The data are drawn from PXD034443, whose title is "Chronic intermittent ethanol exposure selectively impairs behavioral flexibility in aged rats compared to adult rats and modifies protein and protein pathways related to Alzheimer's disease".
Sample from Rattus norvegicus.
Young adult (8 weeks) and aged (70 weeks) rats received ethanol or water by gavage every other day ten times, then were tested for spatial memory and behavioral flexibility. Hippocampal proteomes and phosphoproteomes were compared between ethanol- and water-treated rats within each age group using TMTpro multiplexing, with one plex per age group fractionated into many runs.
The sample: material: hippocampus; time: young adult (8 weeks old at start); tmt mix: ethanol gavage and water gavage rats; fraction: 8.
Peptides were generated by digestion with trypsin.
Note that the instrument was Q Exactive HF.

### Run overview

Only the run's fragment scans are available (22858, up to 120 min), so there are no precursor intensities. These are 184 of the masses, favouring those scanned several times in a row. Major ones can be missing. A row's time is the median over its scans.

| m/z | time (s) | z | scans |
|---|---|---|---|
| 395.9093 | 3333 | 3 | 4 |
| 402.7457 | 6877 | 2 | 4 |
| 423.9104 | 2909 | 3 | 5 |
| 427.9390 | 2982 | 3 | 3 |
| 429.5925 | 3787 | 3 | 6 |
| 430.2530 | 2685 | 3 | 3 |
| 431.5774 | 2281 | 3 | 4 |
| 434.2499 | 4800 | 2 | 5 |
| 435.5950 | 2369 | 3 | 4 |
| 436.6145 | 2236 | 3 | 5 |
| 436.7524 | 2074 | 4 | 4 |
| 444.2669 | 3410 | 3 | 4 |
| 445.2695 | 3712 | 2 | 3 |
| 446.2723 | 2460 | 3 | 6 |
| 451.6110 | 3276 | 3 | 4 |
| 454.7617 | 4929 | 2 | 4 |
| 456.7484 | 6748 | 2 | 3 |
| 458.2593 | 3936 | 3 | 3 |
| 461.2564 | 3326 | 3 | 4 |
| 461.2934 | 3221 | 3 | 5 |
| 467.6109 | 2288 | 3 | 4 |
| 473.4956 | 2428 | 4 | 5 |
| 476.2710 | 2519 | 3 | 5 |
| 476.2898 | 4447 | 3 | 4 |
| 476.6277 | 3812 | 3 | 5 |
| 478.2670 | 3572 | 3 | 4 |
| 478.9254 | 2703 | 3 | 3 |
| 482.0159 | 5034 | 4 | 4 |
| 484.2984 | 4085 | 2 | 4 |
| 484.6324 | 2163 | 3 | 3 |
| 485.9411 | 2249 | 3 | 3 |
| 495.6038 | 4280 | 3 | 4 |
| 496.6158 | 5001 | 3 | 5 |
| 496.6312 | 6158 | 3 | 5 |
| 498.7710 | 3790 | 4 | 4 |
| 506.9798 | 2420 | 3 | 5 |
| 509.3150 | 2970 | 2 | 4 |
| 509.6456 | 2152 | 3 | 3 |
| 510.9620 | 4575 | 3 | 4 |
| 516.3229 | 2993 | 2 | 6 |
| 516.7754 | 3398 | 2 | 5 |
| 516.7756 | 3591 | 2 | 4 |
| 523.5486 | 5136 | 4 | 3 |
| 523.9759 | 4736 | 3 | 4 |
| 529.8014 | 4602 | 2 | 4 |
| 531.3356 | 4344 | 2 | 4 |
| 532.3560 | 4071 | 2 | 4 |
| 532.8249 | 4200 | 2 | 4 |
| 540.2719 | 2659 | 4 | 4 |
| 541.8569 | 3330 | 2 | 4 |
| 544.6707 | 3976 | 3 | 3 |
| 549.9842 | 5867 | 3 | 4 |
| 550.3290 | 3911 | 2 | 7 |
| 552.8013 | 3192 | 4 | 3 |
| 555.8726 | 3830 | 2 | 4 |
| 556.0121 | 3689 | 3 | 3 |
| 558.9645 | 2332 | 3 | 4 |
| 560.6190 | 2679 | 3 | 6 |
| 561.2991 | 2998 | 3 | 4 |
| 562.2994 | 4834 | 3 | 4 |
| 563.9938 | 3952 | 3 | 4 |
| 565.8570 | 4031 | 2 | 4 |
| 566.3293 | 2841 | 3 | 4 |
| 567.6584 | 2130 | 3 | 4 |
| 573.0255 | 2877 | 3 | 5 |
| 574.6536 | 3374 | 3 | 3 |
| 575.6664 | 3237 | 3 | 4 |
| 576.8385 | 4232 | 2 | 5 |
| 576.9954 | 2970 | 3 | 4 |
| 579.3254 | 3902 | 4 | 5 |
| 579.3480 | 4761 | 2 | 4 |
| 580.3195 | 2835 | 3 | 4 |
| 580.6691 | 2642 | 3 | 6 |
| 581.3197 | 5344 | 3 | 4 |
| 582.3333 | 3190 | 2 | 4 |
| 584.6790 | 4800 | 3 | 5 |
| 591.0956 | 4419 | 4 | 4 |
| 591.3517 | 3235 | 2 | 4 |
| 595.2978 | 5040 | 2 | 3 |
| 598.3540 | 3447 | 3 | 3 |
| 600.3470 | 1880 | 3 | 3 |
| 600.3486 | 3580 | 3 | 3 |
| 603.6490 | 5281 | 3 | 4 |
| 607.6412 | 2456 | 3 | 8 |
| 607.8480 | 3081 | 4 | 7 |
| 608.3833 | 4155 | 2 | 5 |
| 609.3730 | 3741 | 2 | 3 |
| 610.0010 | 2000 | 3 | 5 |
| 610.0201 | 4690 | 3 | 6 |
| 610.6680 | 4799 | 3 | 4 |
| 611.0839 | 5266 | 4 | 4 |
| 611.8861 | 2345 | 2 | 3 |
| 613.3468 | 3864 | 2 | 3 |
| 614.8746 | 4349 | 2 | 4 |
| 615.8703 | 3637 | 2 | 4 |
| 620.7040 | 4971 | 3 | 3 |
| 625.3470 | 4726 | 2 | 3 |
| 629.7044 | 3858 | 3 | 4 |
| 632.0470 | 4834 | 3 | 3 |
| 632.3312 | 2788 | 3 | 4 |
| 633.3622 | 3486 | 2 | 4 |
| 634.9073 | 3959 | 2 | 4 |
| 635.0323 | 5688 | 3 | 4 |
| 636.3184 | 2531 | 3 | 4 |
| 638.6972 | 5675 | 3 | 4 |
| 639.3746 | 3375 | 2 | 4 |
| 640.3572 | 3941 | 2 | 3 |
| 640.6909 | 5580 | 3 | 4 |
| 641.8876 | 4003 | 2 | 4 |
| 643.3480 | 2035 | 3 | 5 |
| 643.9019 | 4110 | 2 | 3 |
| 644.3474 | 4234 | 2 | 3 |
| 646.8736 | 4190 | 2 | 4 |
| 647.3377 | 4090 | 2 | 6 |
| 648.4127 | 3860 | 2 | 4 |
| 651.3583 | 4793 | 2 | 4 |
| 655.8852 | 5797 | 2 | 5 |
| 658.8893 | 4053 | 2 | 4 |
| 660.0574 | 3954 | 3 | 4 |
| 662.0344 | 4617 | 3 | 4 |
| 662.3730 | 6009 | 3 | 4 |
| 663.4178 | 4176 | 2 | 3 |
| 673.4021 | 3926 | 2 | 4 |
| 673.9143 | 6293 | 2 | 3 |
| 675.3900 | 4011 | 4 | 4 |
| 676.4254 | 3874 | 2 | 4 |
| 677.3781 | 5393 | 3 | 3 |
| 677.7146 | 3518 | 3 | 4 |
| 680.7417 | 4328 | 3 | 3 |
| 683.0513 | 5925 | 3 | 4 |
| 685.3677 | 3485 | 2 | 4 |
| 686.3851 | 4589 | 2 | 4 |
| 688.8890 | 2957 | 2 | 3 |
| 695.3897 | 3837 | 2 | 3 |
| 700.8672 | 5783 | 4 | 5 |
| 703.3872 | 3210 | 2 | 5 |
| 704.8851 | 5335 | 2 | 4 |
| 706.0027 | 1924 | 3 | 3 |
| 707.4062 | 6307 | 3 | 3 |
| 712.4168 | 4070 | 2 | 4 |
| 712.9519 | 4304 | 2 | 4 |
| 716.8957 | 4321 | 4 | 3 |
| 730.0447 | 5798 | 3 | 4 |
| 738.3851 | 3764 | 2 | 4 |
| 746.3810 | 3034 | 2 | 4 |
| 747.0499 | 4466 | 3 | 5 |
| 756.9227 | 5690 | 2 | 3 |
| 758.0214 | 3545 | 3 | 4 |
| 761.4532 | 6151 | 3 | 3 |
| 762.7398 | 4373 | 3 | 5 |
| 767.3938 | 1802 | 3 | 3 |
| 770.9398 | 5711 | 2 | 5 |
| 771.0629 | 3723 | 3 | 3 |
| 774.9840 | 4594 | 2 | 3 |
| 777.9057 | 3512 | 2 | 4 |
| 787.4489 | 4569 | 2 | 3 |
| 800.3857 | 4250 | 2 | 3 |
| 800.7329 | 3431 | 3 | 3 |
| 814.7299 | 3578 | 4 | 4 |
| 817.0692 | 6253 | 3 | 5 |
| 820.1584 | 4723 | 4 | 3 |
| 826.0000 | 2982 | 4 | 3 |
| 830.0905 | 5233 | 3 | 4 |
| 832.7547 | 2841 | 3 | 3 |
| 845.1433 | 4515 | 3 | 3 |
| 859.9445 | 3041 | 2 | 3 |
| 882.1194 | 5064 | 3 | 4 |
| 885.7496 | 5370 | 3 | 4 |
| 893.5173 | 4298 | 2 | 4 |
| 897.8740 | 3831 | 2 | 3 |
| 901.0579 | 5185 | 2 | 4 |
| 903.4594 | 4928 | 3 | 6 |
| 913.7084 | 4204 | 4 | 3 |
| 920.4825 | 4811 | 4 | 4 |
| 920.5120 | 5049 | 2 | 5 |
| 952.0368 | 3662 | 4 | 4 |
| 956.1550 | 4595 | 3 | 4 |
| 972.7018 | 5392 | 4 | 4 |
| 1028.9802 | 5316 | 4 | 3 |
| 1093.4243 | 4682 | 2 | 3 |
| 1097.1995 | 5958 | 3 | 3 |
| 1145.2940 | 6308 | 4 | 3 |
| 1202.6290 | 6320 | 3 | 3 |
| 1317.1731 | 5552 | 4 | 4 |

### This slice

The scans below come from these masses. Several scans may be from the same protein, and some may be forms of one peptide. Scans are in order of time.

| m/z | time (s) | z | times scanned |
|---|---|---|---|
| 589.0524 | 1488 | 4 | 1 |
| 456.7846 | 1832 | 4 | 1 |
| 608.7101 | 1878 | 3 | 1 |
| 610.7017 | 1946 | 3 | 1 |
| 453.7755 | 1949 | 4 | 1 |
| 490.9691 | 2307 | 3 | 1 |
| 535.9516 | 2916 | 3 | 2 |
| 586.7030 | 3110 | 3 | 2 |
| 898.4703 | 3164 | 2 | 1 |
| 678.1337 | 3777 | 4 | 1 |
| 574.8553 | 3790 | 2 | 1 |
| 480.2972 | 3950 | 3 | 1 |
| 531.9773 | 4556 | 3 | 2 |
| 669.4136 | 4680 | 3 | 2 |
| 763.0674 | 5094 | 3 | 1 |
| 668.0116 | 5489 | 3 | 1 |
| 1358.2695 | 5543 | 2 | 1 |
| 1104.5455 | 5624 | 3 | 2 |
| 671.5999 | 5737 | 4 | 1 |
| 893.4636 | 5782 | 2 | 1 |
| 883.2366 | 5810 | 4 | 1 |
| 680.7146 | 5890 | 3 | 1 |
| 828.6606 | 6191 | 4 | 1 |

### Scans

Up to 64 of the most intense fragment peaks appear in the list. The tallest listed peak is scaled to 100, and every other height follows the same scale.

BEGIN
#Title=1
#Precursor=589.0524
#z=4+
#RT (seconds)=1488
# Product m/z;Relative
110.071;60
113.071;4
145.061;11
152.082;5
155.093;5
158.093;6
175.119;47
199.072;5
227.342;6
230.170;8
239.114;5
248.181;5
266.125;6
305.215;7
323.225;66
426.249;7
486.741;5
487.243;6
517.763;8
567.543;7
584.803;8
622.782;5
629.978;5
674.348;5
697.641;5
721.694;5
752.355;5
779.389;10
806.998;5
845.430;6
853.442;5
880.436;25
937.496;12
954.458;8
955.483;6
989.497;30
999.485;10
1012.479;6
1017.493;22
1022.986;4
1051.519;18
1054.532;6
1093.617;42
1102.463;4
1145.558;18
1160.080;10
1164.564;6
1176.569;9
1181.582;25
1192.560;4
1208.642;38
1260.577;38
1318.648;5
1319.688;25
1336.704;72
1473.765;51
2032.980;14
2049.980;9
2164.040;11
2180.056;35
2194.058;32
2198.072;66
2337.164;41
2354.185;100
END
Top candidate: [TMTpro]-SGESNTHQDIEEK[TMTpro]DR - 0.99
Assigned peaks: 1336.704 y8; 110.071 Imm-H; 1473.765 y9; 175.119 y1; 1093.617 y6; 1208.642 y7; 1260.577 b9; 989.497 a7; 880.436 b6; 1319.688 y8-NH3; 1017.493 b7; 1145.558 b8; 999.485 b7-H2O; 779.389 b5; 426.249 y4++; 305.215 tag ion; 266.125 HQ internal; 158.093 y1-NH3; 239.114 TH internal

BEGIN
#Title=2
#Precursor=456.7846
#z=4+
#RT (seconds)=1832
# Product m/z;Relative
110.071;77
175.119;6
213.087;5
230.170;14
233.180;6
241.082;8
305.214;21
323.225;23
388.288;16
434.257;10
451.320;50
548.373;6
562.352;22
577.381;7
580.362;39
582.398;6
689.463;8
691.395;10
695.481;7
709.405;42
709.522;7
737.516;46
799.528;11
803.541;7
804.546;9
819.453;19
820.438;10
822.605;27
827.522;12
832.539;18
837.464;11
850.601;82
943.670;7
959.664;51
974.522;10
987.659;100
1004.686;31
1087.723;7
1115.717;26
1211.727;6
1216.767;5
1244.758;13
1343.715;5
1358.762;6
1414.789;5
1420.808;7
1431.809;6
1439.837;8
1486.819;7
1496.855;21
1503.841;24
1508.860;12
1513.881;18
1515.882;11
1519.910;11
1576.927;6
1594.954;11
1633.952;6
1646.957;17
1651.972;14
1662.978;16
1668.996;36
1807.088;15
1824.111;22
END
Top candidate: [TMTpro]-K[TMTpro]LHQEEK[TMTpro] - 0.99
Assigned peaks: 987.659 b3; 850.601 b2; 110.071 Imm-H; 959.664 a3; 451.320 y1; 737.516 b1; 709.405 y3; 580.362 y2; 822.605 a2; 1115.717 b4; 1824.111 prec; 562.352 y2-H2O; 305.214 tag ion; 819.453 y4-H2O; 1244.758 b5; 837.464 y4; 974.522 y5; 820.438 y4-NH3; 691.395 y3-H2O; 709.522 a1; 1087.723 a4; 1216.767 a5

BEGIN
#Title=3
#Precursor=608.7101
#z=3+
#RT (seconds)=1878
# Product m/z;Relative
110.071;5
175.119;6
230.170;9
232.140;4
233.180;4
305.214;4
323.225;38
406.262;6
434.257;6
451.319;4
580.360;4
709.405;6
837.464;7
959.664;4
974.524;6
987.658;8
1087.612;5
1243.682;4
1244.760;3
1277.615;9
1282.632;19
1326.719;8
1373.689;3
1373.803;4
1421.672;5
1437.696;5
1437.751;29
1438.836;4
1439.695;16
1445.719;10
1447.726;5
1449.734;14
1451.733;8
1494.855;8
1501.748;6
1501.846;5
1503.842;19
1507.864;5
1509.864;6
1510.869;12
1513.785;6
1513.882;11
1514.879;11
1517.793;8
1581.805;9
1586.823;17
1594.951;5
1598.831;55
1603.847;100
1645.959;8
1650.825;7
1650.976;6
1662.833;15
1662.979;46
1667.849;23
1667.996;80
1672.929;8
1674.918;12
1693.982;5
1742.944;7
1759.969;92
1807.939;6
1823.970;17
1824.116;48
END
The same neutral mass as scan 2, at another charge. The peaks in common include that scan's b3, b5, y1, y2, y3, y4 and y5.
Top candidate: [TMTpro]-K[TMTpro]LHQEEK[TMTpro] - 0.90
Assigned peaks: 1824.116 prec; 987.658 b3; 837.464 y4; 709.405 y3; 974.524 y5; 110.071 Imm-H; 1087.612 y6; 305.214 tag ion; 451.319 y1; 1373.803 b6; 580.360 y2; 959.664 a3; 1244.760 b5

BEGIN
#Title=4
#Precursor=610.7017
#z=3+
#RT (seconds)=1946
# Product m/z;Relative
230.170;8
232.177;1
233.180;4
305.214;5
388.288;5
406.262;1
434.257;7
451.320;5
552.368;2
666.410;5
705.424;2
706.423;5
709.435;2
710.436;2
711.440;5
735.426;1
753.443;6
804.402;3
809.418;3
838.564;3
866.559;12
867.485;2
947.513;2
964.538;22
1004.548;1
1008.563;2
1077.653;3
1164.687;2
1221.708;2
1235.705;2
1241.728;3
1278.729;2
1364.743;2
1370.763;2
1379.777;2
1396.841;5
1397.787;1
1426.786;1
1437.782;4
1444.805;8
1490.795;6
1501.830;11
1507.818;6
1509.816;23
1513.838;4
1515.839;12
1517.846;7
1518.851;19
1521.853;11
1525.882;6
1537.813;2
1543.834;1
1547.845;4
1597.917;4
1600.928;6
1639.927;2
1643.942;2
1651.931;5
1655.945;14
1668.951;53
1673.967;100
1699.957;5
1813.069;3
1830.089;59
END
Top candidate: [TMTpro]-EK[TMTpro]PNSGGTK[TMTpro] - 0.99
Assigned peaks: 1830.089 prec; 964.538 y7; 866.559 b2; 434.257 b1; 753.443 y5; 305.214 tag ion; 666.410 y4; 451.320 y1; 1396.841 y8; 1077.653 b4; 838.564 a2; 1379.777 b8; 1221.708 b6; 1164.687 b5; 552.368 y2; 867.485 y6; 1278.729 b7; 947.513 y7-NH3; 406.262 a1; 735.426 y5-H2O

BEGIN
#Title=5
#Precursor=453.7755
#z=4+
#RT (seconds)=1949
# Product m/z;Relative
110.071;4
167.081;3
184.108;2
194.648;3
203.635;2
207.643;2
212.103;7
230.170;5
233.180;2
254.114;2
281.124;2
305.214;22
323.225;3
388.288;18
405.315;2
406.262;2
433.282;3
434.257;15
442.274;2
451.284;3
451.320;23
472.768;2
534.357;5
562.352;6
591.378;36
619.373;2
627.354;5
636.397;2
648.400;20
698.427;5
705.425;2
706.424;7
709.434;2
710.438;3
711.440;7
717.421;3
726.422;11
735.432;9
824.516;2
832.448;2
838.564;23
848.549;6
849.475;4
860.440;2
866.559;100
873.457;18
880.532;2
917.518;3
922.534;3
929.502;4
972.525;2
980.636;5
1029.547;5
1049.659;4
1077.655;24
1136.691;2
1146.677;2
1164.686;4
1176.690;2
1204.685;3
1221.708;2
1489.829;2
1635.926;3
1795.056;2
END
Against scan 4, the neutral mass is about 18.01 Da lighter. Shared peaks include that scan's b1, b2, b4, b5, b6 and y1. Shifted by that mass: that scan's y2 to 534.357, y4 to 648.400, y5 to 735.432, y6 to 849.475.
Top candidate: [TMTpro]-EK[TMTpro]PNSGGT[Dehydrated]K[TMTpro] - 0.90
Assigned peaks: 866.559 b2; 591.378 y3; 1077.655 b4; 838.564 a2; 451.320 y1; 305.214 tag ion; 648.400 y4; 434.257 b1; 735.432 y5; 212.103 PN internal; 848.549 b2-H2O; 534.357 y2; 1049.659 a4; 849.475 y6; 1164.686 b5; 929.502 y7-NH3; 717.421 y5-H2O; 1204.685 b6-NH3; 1146.677 b5-H2O; 1221.708 b6; 1136.691 a5; 406.262 a1; 832.448 y6-NH3; 184.108 PN-CO internal

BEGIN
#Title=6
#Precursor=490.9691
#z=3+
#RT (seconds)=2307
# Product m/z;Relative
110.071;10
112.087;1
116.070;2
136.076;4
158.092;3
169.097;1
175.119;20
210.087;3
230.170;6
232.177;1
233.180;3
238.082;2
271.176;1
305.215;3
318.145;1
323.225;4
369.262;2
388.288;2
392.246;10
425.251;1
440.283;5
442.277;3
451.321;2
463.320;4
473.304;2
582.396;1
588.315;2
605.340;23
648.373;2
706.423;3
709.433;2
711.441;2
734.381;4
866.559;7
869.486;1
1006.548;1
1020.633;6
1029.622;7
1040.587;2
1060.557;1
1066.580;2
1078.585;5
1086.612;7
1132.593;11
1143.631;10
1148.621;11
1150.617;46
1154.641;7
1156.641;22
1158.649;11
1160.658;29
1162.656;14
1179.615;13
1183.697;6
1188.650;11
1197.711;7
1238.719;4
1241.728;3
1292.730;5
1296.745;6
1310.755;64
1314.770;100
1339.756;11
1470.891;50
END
Top candidate: [TMTpro]-K[TMTpro]EPGYIR - 0.90
Assigned peaks: 1470.891 prec; 605.340 y5; 175.119 y1; 866.559 b2; 1183.697 b5; 1020.633 b4; 136.076 Imm-Y; 734.381 y6; 305.215 tag ion; 158.092 y1-NH3; 588.315 y5-NH3; 473.304 b3-H2O++; 369.262 b1++; 112.087 Imm-R-NH3; 271.176 y2-NH3

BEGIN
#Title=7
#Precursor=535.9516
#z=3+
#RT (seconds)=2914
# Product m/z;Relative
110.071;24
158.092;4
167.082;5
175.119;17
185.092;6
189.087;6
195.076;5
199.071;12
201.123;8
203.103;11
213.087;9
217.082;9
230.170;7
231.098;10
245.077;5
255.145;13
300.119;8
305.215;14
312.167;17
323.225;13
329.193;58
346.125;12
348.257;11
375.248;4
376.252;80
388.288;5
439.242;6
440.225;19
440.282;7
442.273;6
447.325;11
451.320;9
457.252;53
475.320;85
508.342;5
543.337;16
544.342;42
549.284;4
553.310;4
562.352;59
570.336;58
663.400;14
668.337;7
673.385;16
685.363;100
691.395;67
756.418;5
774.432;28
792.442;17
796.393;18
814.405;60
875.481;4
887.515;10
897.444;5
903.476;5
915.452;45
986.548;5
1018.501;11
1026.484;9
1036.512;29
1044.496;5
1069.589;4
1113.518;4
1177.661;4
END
Top candidate: [TMTpro]-AVSETEDLQGPR - 0.99
Assigned peaks: 685.363 y6; 475.320 b2; 376.252 b1; 691.395 b4; 814.405 y7; 562.352 b3; 329.193 y3; 570.336 y5; 457.252 y4; 915.452 y8; 544.342 b3-H2O; 1036.512 b7; 774.432 b5-H2O; 440.225 y4-NH3; 796.393 y7-H2O; 312.167 y3-NH3; 175.119 y1; 792.442 b5; 673.385 b4-H2O; 663.400 a4; 305.215 tag ion; 255.145 y2-NH3; 199.071 SE-H2O internal; 346.125 TED internal; 348.257 a1; 203.103 ET-CO internal; 1018.501 b7-H2O; 447.325 a2; 231.098 ET internal; 213.087 ET-H2O internal; 1026.484 y9-H2O; 217.082 SE internal; 668.337 y6-NH3; 189.087 SE-CO internal; 439.242 y4-H2O; 1044.496 y9; 245.077 ED internal; 897.444 y8-H2O; 903.476 b6-H2O; 158.092 y1-NH3; 553.310 y5-NH3; 1113.518 y10-H2O

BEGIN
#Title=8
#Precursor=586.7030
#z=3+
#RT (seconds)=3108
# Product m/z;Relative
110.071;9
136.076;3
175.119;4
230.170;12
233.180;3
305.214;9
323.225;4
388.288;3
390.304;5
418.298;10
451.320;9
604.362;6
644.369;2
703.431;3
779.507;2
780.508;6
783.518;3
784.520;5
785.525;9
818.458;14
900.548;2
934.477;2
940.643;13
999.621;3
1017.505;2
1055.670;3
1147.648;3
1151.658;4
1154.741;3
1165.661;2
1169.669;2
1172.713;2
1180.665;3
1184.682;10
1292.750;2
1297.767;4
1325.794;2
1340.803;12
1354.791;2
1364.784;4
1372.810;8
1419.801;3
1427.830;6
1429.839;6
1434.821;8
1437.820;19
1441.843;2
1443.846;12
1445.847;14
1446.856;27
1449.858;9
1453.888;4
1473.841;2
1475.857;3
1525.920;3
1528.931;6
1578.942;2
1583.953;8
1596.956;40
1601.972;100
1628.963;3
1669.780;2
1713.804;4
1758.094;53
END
Top candidate: [TMTpro]-IGEVDGK[TMTpro]K[TMTpro] - 0.90
Assigned peaks: 1758.094 prec; 818.458 b5; 940.643 y3; 1340.803 y7; 418.298 b1; 305.214 tag ion; 451.320 y1; 604.362 b3; 390.304 a1; 1055.670 y4; 1154.741 y5; 703.431 b4

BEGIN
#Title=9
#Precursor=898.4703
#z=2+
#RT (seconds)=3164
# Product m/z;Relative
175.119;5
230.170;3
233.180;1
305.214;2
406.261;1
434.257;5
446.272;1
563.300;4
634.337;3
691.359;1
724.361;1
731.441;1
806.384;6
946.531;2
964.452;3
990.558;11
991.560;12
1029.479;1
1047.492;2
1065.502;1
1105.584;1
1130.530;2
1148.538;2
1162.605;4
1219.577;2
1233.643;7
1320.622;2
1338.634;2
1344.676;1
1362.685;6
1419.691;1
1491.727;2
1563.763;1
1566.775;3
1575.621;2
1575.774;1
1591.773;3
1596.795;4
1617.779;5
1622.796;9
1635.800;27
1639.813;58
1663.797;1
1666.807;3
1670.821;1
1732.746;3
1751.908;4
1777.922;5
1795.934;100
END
Top candidate: [TMTpro]-EEAGDGTTTATVLAR - 0.99
Assigned peaks: 1795.934 prec; 991.560 y10 isotope; 990.558 y10; 1233.643 y13; 806.384 b5; 1362.685 y14; 175.119 y1; 434.257 b1; 563.300 b2; 1162.605 y12; 964.452 b7; 634.337 b3; 1148.538 b9-H2O; 1047.492 b8-H2O; 1338.634 b11; 305.214 tag ion; 1320.622 b11-H2O; 1219.577 b10-H2O; 1105.584 y11; 1419.691 b12-H2O; 406.261 a1; 731.441 y7; 1065.502 b8; 1344.676 y14-H2O; 691.359 b4

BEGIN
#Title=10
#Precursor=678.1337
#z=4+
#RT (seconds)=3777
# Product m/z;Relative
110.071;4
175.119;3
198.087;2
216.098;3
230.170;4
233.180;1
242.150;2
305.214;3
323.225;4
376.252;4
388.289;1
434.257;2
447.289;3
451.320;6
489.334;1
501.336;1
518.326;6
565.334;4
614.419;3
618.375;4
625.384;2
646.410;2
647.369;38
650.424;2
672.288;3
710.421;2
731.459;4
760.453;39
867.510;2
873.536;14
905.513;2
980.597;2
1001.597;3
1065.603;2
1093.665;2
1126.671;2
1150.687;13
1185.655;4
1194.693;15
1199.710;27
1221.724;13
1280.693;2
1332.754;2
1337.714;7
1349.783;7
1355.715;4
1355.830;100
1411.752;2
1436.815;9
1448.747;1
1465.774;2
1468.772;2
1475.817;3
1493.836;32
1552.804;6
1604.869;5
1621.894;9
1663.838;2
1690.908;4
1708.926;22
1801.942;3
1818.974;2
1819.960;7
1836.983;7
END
Top candidate: [TMTpro]-AAAELLQSQGSQAGGSQTLK[TMTpro]R - 0.99
Assigned peaks: 760.453 b5; 647.369 b4; 1493.836 y12; 1708.926 y14; 873.536 b6; 1150.687 y8; 1221.724 y9; 1436.815 y11; 1621.894 y13; 1836.983 y15; 1819.960 y15-NH3; 1349.783 y10; 518.326 b3; 1604.869 y13-NH3; 1690.908 y14-H2O; 376.252 b1; 1475.817 y12-H2O; 305.214 tag ion; 447.289 b2; 175.119 y1; 216.098 QS internal; 1001.597 b7; 1093.665 y7; 1332.754 y10-NH3; 242.150 LQ internal; 1818.974 y15-H2O; 198.087 QS-H2O internal

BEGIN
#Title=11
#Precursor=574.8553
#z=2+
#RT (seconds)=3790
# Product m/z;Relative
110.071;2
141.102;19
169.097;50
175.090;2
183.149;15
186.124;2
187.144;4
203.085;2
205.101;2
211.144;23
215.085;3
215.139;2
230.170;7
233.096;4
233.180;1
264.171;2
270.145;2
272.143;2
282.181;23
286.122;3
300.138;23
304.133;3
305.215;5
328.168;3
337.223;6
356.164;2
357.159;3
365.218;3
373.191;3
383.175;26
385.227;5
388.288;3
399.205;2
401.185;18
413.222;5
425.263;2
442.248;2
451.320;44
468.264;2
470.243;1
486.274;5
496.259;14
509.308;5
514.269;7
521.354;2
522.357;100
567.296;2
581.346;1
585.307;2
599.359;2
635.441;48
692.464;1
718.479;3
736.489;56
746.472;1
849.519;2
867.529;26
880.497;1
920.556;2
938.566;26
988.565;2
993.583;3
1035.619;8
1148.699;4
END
Top candidate: IPAMTIAK[TMTpro] - 0.99
Assigned peaks: 522.357 y2; 736.489 y4; 169.097 PA internal; 635.441 y3; 451.320 y1; 938.566 y6; 867.529 y5; 300.138 PAM internal; 282.181 b3; 211.144 b2; 141.102 PA-CO internal; 401.185 PAMT internal; 183.149 a2; 496.259 b5-H2O; 1035.619 y7; 514.269 b5; 413.222 b4; 486.274 a5; 305.215 tag ion; 385.227 a4; 509.308 y7-H2O++; 187.144 TI-CO internal; 233.096 MT internal; 1148.699 prec; 304.133 AMT internal; 286.122 AMT-H2O internal; 718.479 y4-H2O; 215.085 MT-H2O internal; 849.519 y5-H2O; 203.085 AM internal; 264.171 b3-H2O; 920.556 y6-H2O; 215.139 TI internal; 585.307 PAMTIA internal; 425.263 y5-H2O++; 205.101 MT-CO internal; 175.090 AM-CO internal

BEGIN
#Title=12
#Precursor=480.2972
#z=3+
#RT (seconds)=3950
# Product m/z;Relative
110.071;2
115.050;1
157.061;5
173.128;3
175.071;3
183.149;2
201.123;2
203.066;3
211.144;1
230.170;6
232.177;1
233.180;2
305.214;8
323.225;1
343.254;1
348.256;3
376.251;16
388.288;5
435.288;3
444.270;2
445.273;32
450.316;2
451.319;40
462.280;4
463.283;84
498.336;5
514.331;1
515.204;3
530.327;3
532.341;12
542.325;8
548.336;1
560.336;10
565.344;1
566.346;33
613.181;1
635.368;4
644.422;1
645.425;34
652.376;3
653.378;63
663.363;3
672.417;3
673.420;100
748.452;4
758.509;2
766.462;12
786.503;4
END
Top candidate: [TMTpro]-ASPLLSDK[TMTpro] - 0.99
Assigned peaks: 673.420 b4; 463.283 b2; 653.378 y3; 451.319 y1; 645.425 a4; 566.346 y2; 445.273 b2-H2O; 376.251 b1; 766.462 y4; 532.341 a3; 560.336 b3; 542.325 b3-H2O; 305.214 tag ion; 635.368 y3-H2O; 786.503 b5; 748.452 y4-H2O; 175.071 SD-CO internal; 348.256 a1; 203.066 SD internal; 435.288 a2; 173.128 LS-CO internal; 201.123 LS internal; 183.149 PL-CO internal; 758.509 a5; 548.336 y2-H2O; 211.144 PL internal

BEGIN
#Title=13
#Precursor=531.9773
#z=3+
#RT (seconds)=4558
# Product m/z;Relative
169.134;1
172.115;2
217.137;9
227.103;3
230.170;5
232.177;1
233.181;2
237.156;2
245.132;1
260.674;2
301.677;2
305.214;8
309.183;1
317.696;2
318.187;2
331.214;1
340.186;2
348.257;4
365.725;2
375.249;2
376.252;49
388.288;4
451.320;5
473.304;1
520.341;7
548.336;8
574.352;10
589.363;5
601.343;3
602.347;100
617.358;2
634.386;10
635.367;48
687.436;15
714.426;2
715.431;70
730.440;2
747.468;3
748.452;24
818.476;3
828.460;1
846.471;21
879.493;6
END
Top candidate: [TMTpro]-APEIMLN[Ammonia-loss]SK[TMTpro] - 0.75 / anything else - 0.25
Assigned peaks: 602.347 b3; 715.431 b4; 376.252 b1; 635.367 y3; 748.452 y4; 846.471 b5; 687.436 a4; 574.352 a3; 217.137 IM-CO internal; 305.214 tag ion; 520.341 y2-H2O; 879.493 y5; 451.320 y1; 348.257 a1; 818.476 a5; 227.103 PE internal; 318.187 y3++; 260.674 y2-H2O++; 730.440 y4-H2O; 617.358 y3-H2O; 365.725 y4-H2O++; 340.186 PEI internal; 245.132 IM internal; 309.183 y3-H2O++; 473.304 b2; 828.460 b5-H2O

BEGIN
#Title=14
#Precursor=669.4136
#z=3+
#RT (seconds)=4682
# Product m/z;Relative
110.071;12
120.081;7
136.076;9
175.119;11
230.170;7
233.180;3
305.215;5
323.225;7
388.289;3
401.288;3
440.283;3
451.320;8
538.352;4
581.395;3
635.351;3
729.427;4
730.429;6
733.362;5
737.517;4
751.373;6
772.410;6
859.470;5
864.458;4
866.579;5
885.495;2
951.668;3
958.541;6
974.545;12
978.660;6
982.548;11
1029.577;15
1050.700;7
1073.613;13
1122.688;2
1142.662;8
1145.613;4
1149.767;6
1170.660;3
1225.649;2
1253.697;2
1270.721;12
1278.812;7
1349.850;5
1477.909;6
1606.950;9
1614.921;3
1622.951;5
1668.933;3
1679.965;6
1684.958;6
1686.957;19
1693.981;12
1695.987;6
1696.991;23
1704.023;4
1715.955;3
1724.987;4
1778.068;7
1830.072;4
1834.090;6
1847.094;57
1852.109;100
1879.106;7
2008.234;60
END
Top candidate: [TMTpro]-K[TMTpro]QIAVEAQEILR - 0.90
Assigned peaks: 175.119 y1; 978.660 b3; 305.215 tag ion; 737.517 b1; 729.427 y6; 401.288 y3

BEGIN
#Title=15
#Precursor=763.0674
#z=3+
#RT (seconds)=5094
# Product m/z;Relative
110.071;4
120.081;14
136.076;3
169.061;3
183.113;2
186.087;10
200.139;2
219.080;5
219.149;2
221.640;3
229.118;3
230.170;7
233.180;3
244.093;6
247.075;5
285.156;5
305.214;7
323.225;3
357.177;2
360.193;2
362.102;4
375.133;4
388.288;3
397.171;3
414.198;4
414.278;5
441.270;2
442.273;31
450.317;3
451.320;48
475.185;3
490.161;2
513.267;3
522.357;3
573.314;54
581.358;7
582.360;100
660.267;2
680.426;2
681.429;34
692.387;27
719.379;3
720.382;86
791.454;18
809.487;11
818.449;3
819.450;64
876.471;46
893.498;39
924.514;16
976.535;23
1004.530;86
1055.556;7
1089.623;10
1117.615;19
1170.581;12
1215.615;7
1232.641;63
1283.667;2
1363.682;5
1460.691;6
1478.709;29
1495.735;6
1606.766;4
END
Top candidate: [TMTpro]-HMFVGQIDMDQVMK[TMTpro] - 0.99
Assigned peaks: 582.360 y2; 1004.530 b6; 720.382 b3; 819.450 b4; 1232.641 b8; 573.314 b2; 451.320 y1; 876.471 b5; 681.429 y3; 442.273 b1; 1478.709 b10; 692.387 a3; 976.535 a6; 1117.615 b7; 791.454 a4; 924.514 y5; 120.081 Imm-F; 1170.581 y7; 809.487 y4; 1089.623 a7; 186.087 GQ internal; 305.214 tag ion; 1215.615 b8-NH3; 1055.556 y6; 244.093 DQ internal; 1460.691 b10-H2O; 414.278 a1; 1363.682 b9; 247.075 DM internal; 219.080 DM-CO internal; 285.156 VGQ internal; 110.071 Imm-H; 414.198 GQID internal; 1606.766 b11; 362.102 DMD internal; 375.133 MDQ internal; 229.118 ID internal; 475.185 IDMD internal; 221.640 b1++; 490.161 DMDQ internal; 1283.667 y8; 357.177 QID internal

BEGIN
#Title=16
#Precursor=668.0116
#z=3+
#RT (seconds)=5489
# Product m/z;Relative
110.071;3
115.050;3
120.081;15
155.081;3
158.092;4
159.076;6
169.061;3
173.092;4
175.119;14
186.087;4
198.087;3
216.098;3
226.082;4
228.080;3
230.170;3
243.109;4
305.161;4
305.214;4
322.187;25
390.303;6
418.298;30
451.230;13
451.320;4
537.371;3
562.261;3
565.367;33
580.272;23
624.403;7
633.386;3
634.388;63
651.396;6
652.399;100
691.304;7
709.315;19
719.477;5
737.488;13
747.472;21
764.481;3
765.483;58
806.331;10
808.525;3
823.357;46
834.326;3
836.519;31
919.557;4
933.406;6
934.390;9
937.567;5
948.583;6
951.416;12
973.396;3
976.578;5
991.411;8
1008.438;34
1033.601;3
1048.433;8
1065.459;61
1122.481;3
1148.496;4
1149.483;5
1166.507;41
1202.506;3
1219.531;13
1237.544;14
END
Top candidate: [TMTpro]-LFSLATGGQNEEEFR - 0.99
Assigned peaks: 652.399 b3; 634.388 b3-H2O; 1065.459 y9; 765.483 b4; 823.357 y6; 1166.507 y10; 1008.438 y8; 565.367 b2; 836.519 b5; 418.298 b1; 322.187 y2; 580.272 y4; 747.472 b4-H2O; 709.315 y5; 120.081 Imm-F; 1237.544 y11; 175.119 y1; 1219.531 y11-H2O; 737.488 a4; 451.230 y3; 951.416 y7; 806.331 y6-NH3; 934.390 y7-NH3; 1048.433 y9-NH3; 991.411 y8-NH3; 624.403 a3; 691.304 y5-H2O; 159.076 TG internal; 390.303 a1; 933.406 y7-H2O; 937.567 b6; 1149.483 y10-NH3; 976.578 b7-H2O; 243.109 QN internal; 305.214 tag ion; 173.092 AT internal; 919.557 b6-H2O; 186.087 GQ internal; 158.092 y1-NH3; 1148.496 y10-H2O; 305.161 y2-NH3; 216.098 TGG internal; 1033.601 b8-H2O; 115.050 GG internal; 562.261 y4-H2O; 155.081 AT-H2O internal; 198.087 TGG-H2O internal; 537.371 a2; 808.525 a5

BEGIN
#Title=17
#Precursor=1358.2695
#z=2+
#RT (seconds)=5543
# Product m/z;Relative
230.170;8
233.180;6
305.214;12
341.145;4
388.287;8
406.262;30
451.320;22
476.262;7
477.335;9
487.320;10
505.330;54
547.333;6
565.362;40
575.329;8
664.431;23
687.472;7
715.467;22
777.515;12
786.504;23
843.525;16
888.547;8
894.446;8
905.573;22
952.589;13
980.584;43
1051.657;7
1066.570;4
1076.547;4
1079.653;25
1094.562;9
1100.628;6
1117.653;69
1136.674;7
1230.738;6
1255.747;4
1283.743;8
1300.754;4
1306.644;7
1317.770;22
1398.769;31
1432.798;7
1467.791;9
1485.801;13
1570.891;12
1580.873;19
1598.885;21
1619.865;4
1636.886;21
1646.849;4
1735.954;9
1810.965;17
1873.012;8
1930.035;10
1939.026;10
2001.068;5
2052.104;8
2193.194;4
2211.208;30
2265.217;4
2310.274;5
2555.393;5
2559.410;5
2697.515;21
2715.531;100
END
Top candidate: [TMTpro]-TVPLAGHVGFDSLPDQLVNK[TMTpro] - 0.99
Assigned peaks: 2715.531 prec; 1117.653 y7; 505.330 b2; 980.584 b7; 565.362 y2; 1398.769 b11; 2211.208 y18; 406.262 b1; 1079.653 b8; 786.504 b5; 664.431 y3; 715.467 b4; 1317.770 y9; 451.320 y1; 905.573 y5; 1598.885 b13; 1636.886 y12; 1580.873 b13-H2O; 1810.965 b15; 843.525 b6; 952.589 a7; 1485.801 b12; 1570.891 a13; 777.515 y4; 305.214 tag ion; 1939.026 b16; 1930.035 y15; 487.320 b2-H2O; 477.335 a2; 1735.954 y13; 1467.791 b12-H2O; 1283.743 b10; 575.329 PLAGHV internal; 888.547 y5-NH3; 1873.012 y14; 2052.104 b17; 1136.674 b9; 1051.657 a8; 687.472 a4; 1432.798 y10; 476.262 PLAGH internal; 1230.738 y8; 1100.628 y7-NH3; 2001.068 y16; 2310.274 y19; 1619.865 y12-NH3; 1300.754 y9-NH3; 2265.217 b19; 2193.194 y18-H2O; 1255.747 a10; 341.145 PDQ internal

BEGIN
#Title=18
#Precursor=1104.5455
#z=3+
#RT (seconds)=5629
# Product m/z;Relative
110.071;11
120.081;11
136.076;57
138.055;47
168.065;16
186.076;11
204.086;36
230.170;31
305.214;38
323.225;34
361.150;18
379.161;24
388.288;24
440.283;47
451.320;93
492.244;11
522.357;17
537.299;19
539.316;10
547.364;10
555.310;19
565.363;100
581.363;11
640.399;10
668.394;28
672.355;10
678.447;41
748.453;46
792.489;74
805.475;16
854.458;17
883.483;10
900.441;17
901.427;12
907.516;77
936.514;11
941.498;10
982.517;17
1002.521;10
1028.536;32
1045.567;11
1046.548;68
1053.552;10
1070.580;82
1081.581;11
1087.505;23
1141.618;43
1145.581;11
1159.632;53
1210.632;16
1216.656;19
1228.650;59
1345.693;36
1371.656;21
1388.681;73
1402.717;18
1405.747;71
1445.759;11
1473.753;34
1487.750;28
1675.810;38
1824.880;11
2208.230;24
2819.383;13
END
Top candidate: [TMTpro]-YTNLSYIGEGAYGMVC[Carbamidomethyl]SAYDNLNK[TMTpro] - 0.99
Assigned peaks: 565.363 y2; 451.320 y1; 1070.580 y6; 907.516 y5; 792.489 y4; 1388.681 y9; 1046.548 b6; 1228.650 y8; 136.076 Imm-Y; 1159.632 b7; 440.283 a1; 1141.618 y7; 678.447 y3; 1675.810 y12; 305.214 tag ion; 1345.693 b9; 1473.753 b11; 1028.536 b6-H2O; 1487.750 y10; 1371.656 y9-NH3; 1216.656 b8; 1402.717 b10; 1210.632 y8-H2O; 1445.759 a11; 1824.880 b14; 883.483 b5; 1053.552 y6-NH3

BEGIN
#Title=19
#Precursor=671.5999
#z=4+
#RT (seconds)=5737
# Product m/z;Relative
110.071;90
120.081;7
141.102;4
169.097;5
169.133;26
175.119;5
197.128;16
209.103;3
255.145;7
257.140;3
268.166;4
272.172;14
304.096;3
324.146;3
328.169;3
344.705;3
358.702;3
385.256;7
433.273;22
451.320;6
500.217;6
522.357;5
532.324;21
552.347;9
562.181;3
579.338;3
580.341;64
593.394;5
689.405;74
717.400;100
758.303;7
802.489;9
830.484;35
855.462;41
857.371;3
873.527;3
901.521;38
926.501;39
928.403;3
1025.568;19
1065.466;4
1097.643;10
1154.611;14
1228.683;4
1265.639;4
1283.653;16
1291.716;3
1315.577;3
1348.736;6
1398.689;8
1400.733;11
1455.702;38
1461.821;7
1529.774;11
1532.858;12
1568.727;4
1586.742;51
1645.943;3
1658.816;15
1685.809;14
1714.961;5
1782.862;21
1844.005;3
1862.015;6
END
Top candidate: [TMTpro]-QFHLAPVMGDEEVAHWFLPR - 0.99
Assigned peaks: 717.400 b3; 110.071 Imm-H; 689.405 a3; 580.341 b2; 1586.742 y13; 855.462 y6; 926.501 y7; 901.521 b5; 1455.702 y12; 830.484 b4; 169.133 PV-CO internal; 433.273 b1; 1782.862 y15; 532.324 y4; 1025.568 y8; 197.128 PV internal; 1283.653 y10; 1658.816 b12; 1154.611 y9; 272.172 y2; 1685.809 y14; 1400.733 b10; 1529.774 b11; 1097.643 b7; 802.489 a4; 552.347 a2; 1398.689 y11; 120.081 Imm-F; 385.256 y3; 255.145 y2-NH3; 500.217 PVMGD internal; 175.119 y1; 169.097 AP internal; 1228.683 b8; 1265.639 y10-H2O; 141.102 AP-CO internal; 1568.727 y13-H2O; 268.166 APV internal; 304.096 MGD internal; 209.103 AH internal; 328.169 PVM internal; 873.527 a5; 324.146 HW internal

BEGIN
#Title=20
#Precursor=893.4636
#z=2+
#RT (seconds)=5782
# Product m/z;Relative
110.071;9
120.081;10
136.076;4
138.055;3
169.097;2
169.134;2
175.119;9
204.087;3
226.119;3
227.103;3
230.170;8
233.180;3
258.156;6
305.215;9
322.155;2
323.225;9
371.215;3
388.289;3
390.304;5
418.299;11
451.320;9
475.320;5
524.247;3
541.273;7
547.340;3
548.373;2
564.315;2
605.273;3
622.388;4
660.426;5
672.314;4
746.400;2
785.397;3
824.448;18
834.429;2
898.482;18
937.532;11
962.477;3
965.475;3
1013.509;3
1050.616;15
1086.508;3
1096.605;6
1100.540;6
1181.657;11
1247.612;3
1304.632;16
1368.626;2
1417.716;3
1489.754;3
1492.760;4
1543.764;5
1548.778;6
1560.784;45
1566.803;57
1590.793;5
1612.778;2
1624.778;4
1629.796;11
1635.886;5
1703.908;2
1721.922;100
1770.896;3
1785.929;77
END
Top candidate: [TMTpro]-LGFSDIIMPGEM[Oxidation]R - 0.99
Assigned peaks: 1785.929 prec; 824.448 b5; 898.482 y8-CH4SO; 1304.632 y12-CH4SO; 1050.616 b7; 418.299 b1; 937.532 b6; 1181.657 b8; 120.081 Imm-F; 305.215 tag ion; 175.119 y1; 541.273 y5-CH4SO; 258.156 y2-CH4SO; 1100.540 y10-CH4SO; 475.320 b2; 390.304 a1; 672.314 y6-CH4SO; 622.388 b3; 605.273 y5; 962.477 y8; 785.397 y7-CH4SO; 1247.612 y11-CH4SO; 1013.509 y9-CH4SO; 1368.626 y12; 322.155 y2

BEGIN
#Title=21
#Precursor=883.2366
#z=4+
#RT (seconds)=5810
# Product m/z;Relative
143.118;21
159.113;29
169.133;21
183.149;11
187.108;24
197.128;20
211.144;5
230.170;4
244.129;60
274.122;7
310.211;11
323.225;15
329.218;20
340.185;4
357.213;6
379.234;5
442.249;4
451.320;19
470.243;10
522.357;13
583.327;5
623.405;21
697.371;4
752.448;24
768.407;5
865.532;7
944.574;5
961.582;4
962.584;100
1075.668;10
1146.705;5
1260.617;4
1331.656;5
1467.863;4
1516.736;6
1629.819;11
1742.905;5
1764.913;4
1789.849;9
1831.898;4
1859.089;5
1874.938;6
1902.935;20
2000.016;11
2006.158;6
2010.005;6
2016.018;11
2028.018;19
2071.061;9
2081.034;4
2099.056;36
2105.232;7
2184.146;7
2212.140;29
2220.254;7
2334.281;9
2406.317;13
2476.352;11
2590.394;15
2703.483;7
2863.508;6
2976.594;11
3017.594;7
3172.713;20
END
Top candidate: [TMTpro]-SVGIPVLC[Carbamidomethyl]LNAADDVFSPSHAIPIETAK[TMTpro] - 0.90
Assigned peaks: 962.584 y6; 752.448 y4; 623.405 y3; 451.320 y1; 522.357 y2; 310.211 IPV internal; 470.243 PVLC[Carbamidomethyl] internal; 1075.668 y7; 865.532 y5; 944.574 y6-H2O; 1146.705 y8; 583.327 PVLC[Carbamidomethyl]L internal; 340.185 PIE internal; 697.371 PVLC[Carbamidomethyl]LN internal

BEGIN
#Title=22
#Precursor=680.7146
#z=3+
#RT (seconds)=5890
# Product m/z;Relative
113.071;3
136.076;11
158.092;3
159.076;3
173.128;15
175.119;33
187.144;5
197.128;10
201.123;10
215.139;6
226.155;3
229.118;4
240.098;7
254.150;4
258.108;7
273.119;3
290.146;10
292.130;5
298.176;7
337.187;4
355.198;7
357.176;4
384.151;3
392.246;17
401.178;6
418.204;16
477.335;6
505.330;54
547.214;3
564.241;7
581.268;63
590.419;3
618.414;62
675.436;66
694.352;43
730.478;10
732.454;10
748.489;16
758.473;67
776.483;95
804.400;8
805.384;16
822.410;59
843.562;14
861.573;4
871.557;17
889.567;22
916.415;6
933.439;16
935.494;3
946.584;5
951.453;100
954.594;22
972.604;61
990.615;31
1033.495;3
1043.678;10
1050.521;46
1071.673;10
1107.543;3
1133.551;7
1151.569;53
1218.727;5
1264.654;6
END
Top candidate: [TMTpro]-SILGTLTVEQIYQDR - 0.99
Assigned peaks: 951.453 y7; 776.483 b5; 758.473 b5-H2O; 675.436 b4; 581.268 y4; 618.414 b3; 972.604 b7-H2O; 822.410 y6; 505.330 b2; 1151.569 y9; 1050.521 y8; 694.352 y5; 175.119 y1; 990.615 b7; 889.567 b6; 392.246 b1; 871.557 b6-H2O; 805.384 y6-NH3; 418.204 y3; 748.489 a5; 933.439 y7-H2O; 173.128 TV-CO internal; 136.076 Imm-Y; 197.128 TL-H2O internal; 1071.673 b8-H2O; 201.123 TV internal; 290.146 y2; 804.400 y6-H2O; 258.108 EQ internal; 240.098 EQ-H2O internal; 564.241 y4-NH3; 1133.551 y9-H2O; 477.335 a2; 1264.654 y10; 401.178 y3-NH3; 215.139 TL internal; 187.144 TL-CO internal; 1218.727 b9; 292.130 YQ internal; 229.118 VE internal; 357.176 VEQ internal; 861.573 a6; 158.092 y1-NH3; 590.419 a3; 1033.495 y8-NH3; 273.119 y2-NH3; 159.076 GT internal

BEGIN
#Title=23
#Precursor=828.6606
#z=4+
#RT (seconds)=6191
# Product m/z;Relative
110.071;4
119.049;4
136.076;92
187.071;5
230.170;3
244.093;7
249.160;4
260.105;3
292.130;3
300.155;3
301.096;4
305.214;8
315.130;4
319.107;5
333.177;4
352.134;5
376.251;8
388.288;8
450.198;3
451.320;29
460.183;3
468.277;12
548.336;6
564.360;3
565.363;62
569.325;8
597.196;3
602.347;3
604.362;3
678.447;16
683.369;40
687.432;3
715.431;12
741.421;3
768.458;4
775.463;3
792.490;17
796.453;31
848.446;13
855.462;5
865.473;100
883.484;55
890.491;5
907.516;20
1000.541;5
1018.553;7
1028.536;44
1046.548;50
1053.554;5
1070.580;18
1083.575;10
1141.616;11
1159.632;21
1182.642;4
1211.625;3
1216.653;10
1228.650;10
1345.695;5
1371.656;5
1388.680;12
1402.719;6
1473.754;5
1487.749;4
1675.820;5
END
Same neutral mass as scan 18, in a different charge state, but 9 min later. The peaks in common include that scan's y4, y5, y6, y7, y8, y9, y10 and y12.
Top candidate: [TMTpro]-YTNLSYIGEGAYGMVC[Carbamidomethyl]SAYDNLNK[TMTpro] - 0.99
Assigned peaks: 865.473 b5-H2O; 136.076 Imm-Y; 565.363 y2; 883.484 b5; 1046.548 b6; 1028.536 b6-H2O; 683.369 b3; 796.453 b4; 451.320 y1; 1159.632 b7; 907.516 y5; 1070.580 y6; 792.490 y4; 678.447 y3; 468.277 b1; 1388.680 y9; 1141.616 y7; 1228.650 y8; 1216.653 b8; 569.325 b2; 305.214 tag ion; 1018.553 a6; 244.093 GEG internal; 1402.719 b10; 548.336 y2-NH3; 1675.820 y12; 319.107 C[Carbamidomethyl]SA internal; 187.071 GE internal; 1053.554 y6-NH3; 890.491 y5-NH3; 1371.656 y9-NH3; 352.134 YGM internal; 1345.695 b9; 1473.754 b11; 768.458 a4; 1487.749 y10; 301.096 C[Carbamidomethyl]SA-H2O internal; 315.130 GEGA internal; 292.130 GAY internal; 775.463 y4-NH3; 300.155 IGE internal; 1211.625 y8-NH3; 260.105 VC[Carbamidomethyl] internal

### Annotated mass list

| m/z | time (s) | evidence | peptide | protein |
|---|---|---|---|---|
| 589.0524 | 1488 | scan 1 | [TMTpro]-SGESNTHQDIEEK[TMTpro]DR | Clpx |
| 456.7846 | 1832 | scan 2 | [TMTpro]-K[TMTpro]LHQEEK[TMTpro] | Septin6 |
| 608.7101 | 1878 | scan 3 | [TMTpro]-K[TMTpro]LHQEEK[TMTpro] | Septin6 |
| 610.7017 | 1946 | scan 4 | [TMTpro]-EK[TMTpro]PNSGGTK[TMTpro] | Nmt2 |
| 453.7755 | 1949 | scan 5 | [TMTpro]-EK[TMTpro]PNSGGT[Dehydrated]K[TMTpro] | Nmt2 |
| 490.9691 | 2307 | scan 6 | [TMTpro]-K[TMTpro]EPGYIR | Clpx |
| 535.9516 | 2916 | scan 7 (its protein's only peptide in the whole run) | [TMTpro]-AVSETEDLQGPR | Zfand6 (rests on one peptide) |
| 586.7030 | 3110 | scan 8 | [TMTpro]-IGEVDGK[TMTpro]K[TMTpro] | Dock4 |
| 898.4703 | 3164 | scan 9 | [TMTpro]-EEAGDGTTTATVLAR | Hspd1 |
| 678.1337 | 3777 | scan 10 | [TMTpro]-AAAELLQSQGSQAGGSQTLK[TMTpro]R | Septin6 |
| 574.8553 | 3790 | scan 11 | IPAMTIAK[TMTpro] | Hspd1 |
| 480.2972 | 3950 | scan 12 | [TMTpro]-ASPLLSDK[TMTpro] | Dock4 |
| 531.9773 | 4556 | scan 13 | [TMTpro]-APEIMLN[Ammonia-loss]SK[TMTpro] (uncertain) | Mapk1 (or a close relative), if the peptide is right |
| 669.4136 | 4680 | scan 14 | [TMTpro]-K[TMTpro]QIAVEAQEILR | Flot2 |
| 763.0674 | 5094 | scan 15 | [TMTpro]-HMFVGQIDMDQVMK[TMTpro] | Abhd3 |
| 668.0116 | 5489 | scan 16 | [TMTpro]-LFSLATGGQNEEEFR | Dock4 |
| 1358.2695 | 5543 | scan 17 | [TMTpro]-TVPLAGHVGFDSLPDQLVNK[TMTpro] | Septin6 |
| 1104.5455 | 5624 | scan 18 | [TMTpro]-YTNLSYIGEGAYGMVC[Carbamidomethyl]SAYDNLNK[TMTpro] | Mapk1 |
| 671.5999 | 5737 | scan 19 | [TMTpro]-QFHLAPVMGDEEVAHWFLPR | Nmt2 |
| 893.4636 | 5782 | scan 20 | [TMTpro]-LGFSDIIMPGEM[Oxidation]R | Dock4 |
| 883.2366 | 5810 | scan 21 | [TMTpro]-SVGIPVLC[Carbamidomethyl]LNAADDVFSPSHAIPIETAK[TMTpro] | Abhd3 |
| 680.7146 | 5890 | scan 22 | [TMTpro]-SILGTLTVEQIYQDR | Flot2 |
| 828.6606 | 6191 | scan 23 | [TMTpro]-YTNLSYIGEGAYGMVC[Carbamidomethyl]SAYDNLNK[TMTpro] | Mapk1 |

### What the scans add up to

- Scans 1 and 6: 2 peptides of ATP-dependent clpX-like chaperone, mitochondrial (Clpx, Q5U2U0). These scans cover residues 463-477 and 598-604 of its 633 residues.
- Scans 2, 3, 10 and 17: 3 peptides of Septin (Septin6, A0A8I6AA08). These scans cover residues 16-35, 373-379 and 401-421 of its 448 residues.
- Scans 4, 5 and 19: 2 peptides of Glycylpeptide N-tetradecanoyltransferase (Nmt2, A0A8I5ZLL5). These scans cover residues 57-65 and 392-411 of its 529 residues.
- Scans 8, 12, 16 and 20: 4 peptides of Dedicator of cytokinesis protein 4 (Dock4, A0A8I5ZNR8). These scans cover residues 389-401, 718-732, 1180-1187 and 1708-1715 of its 1978 residues.
- Scans 9 and 11: 2 peptides of 60 kDa heat shock protein, mitochondrial (Hspd1, P63039). These scans cover residues 107-121 and 474-481 of its 573 residues.
- Scans 14 and 22: 2 peptides of Flotillin-2 (Flot2, Q9Z2S9). These scans cover residues 113-127 and 266-277 of its 428 residues.
- Scans 15 and 21: 2 peptides of Phospholipase ABHD3 (Abhd3, D4A3D4). These scans cover residues 416-429 and 465-492 of its 543 residues.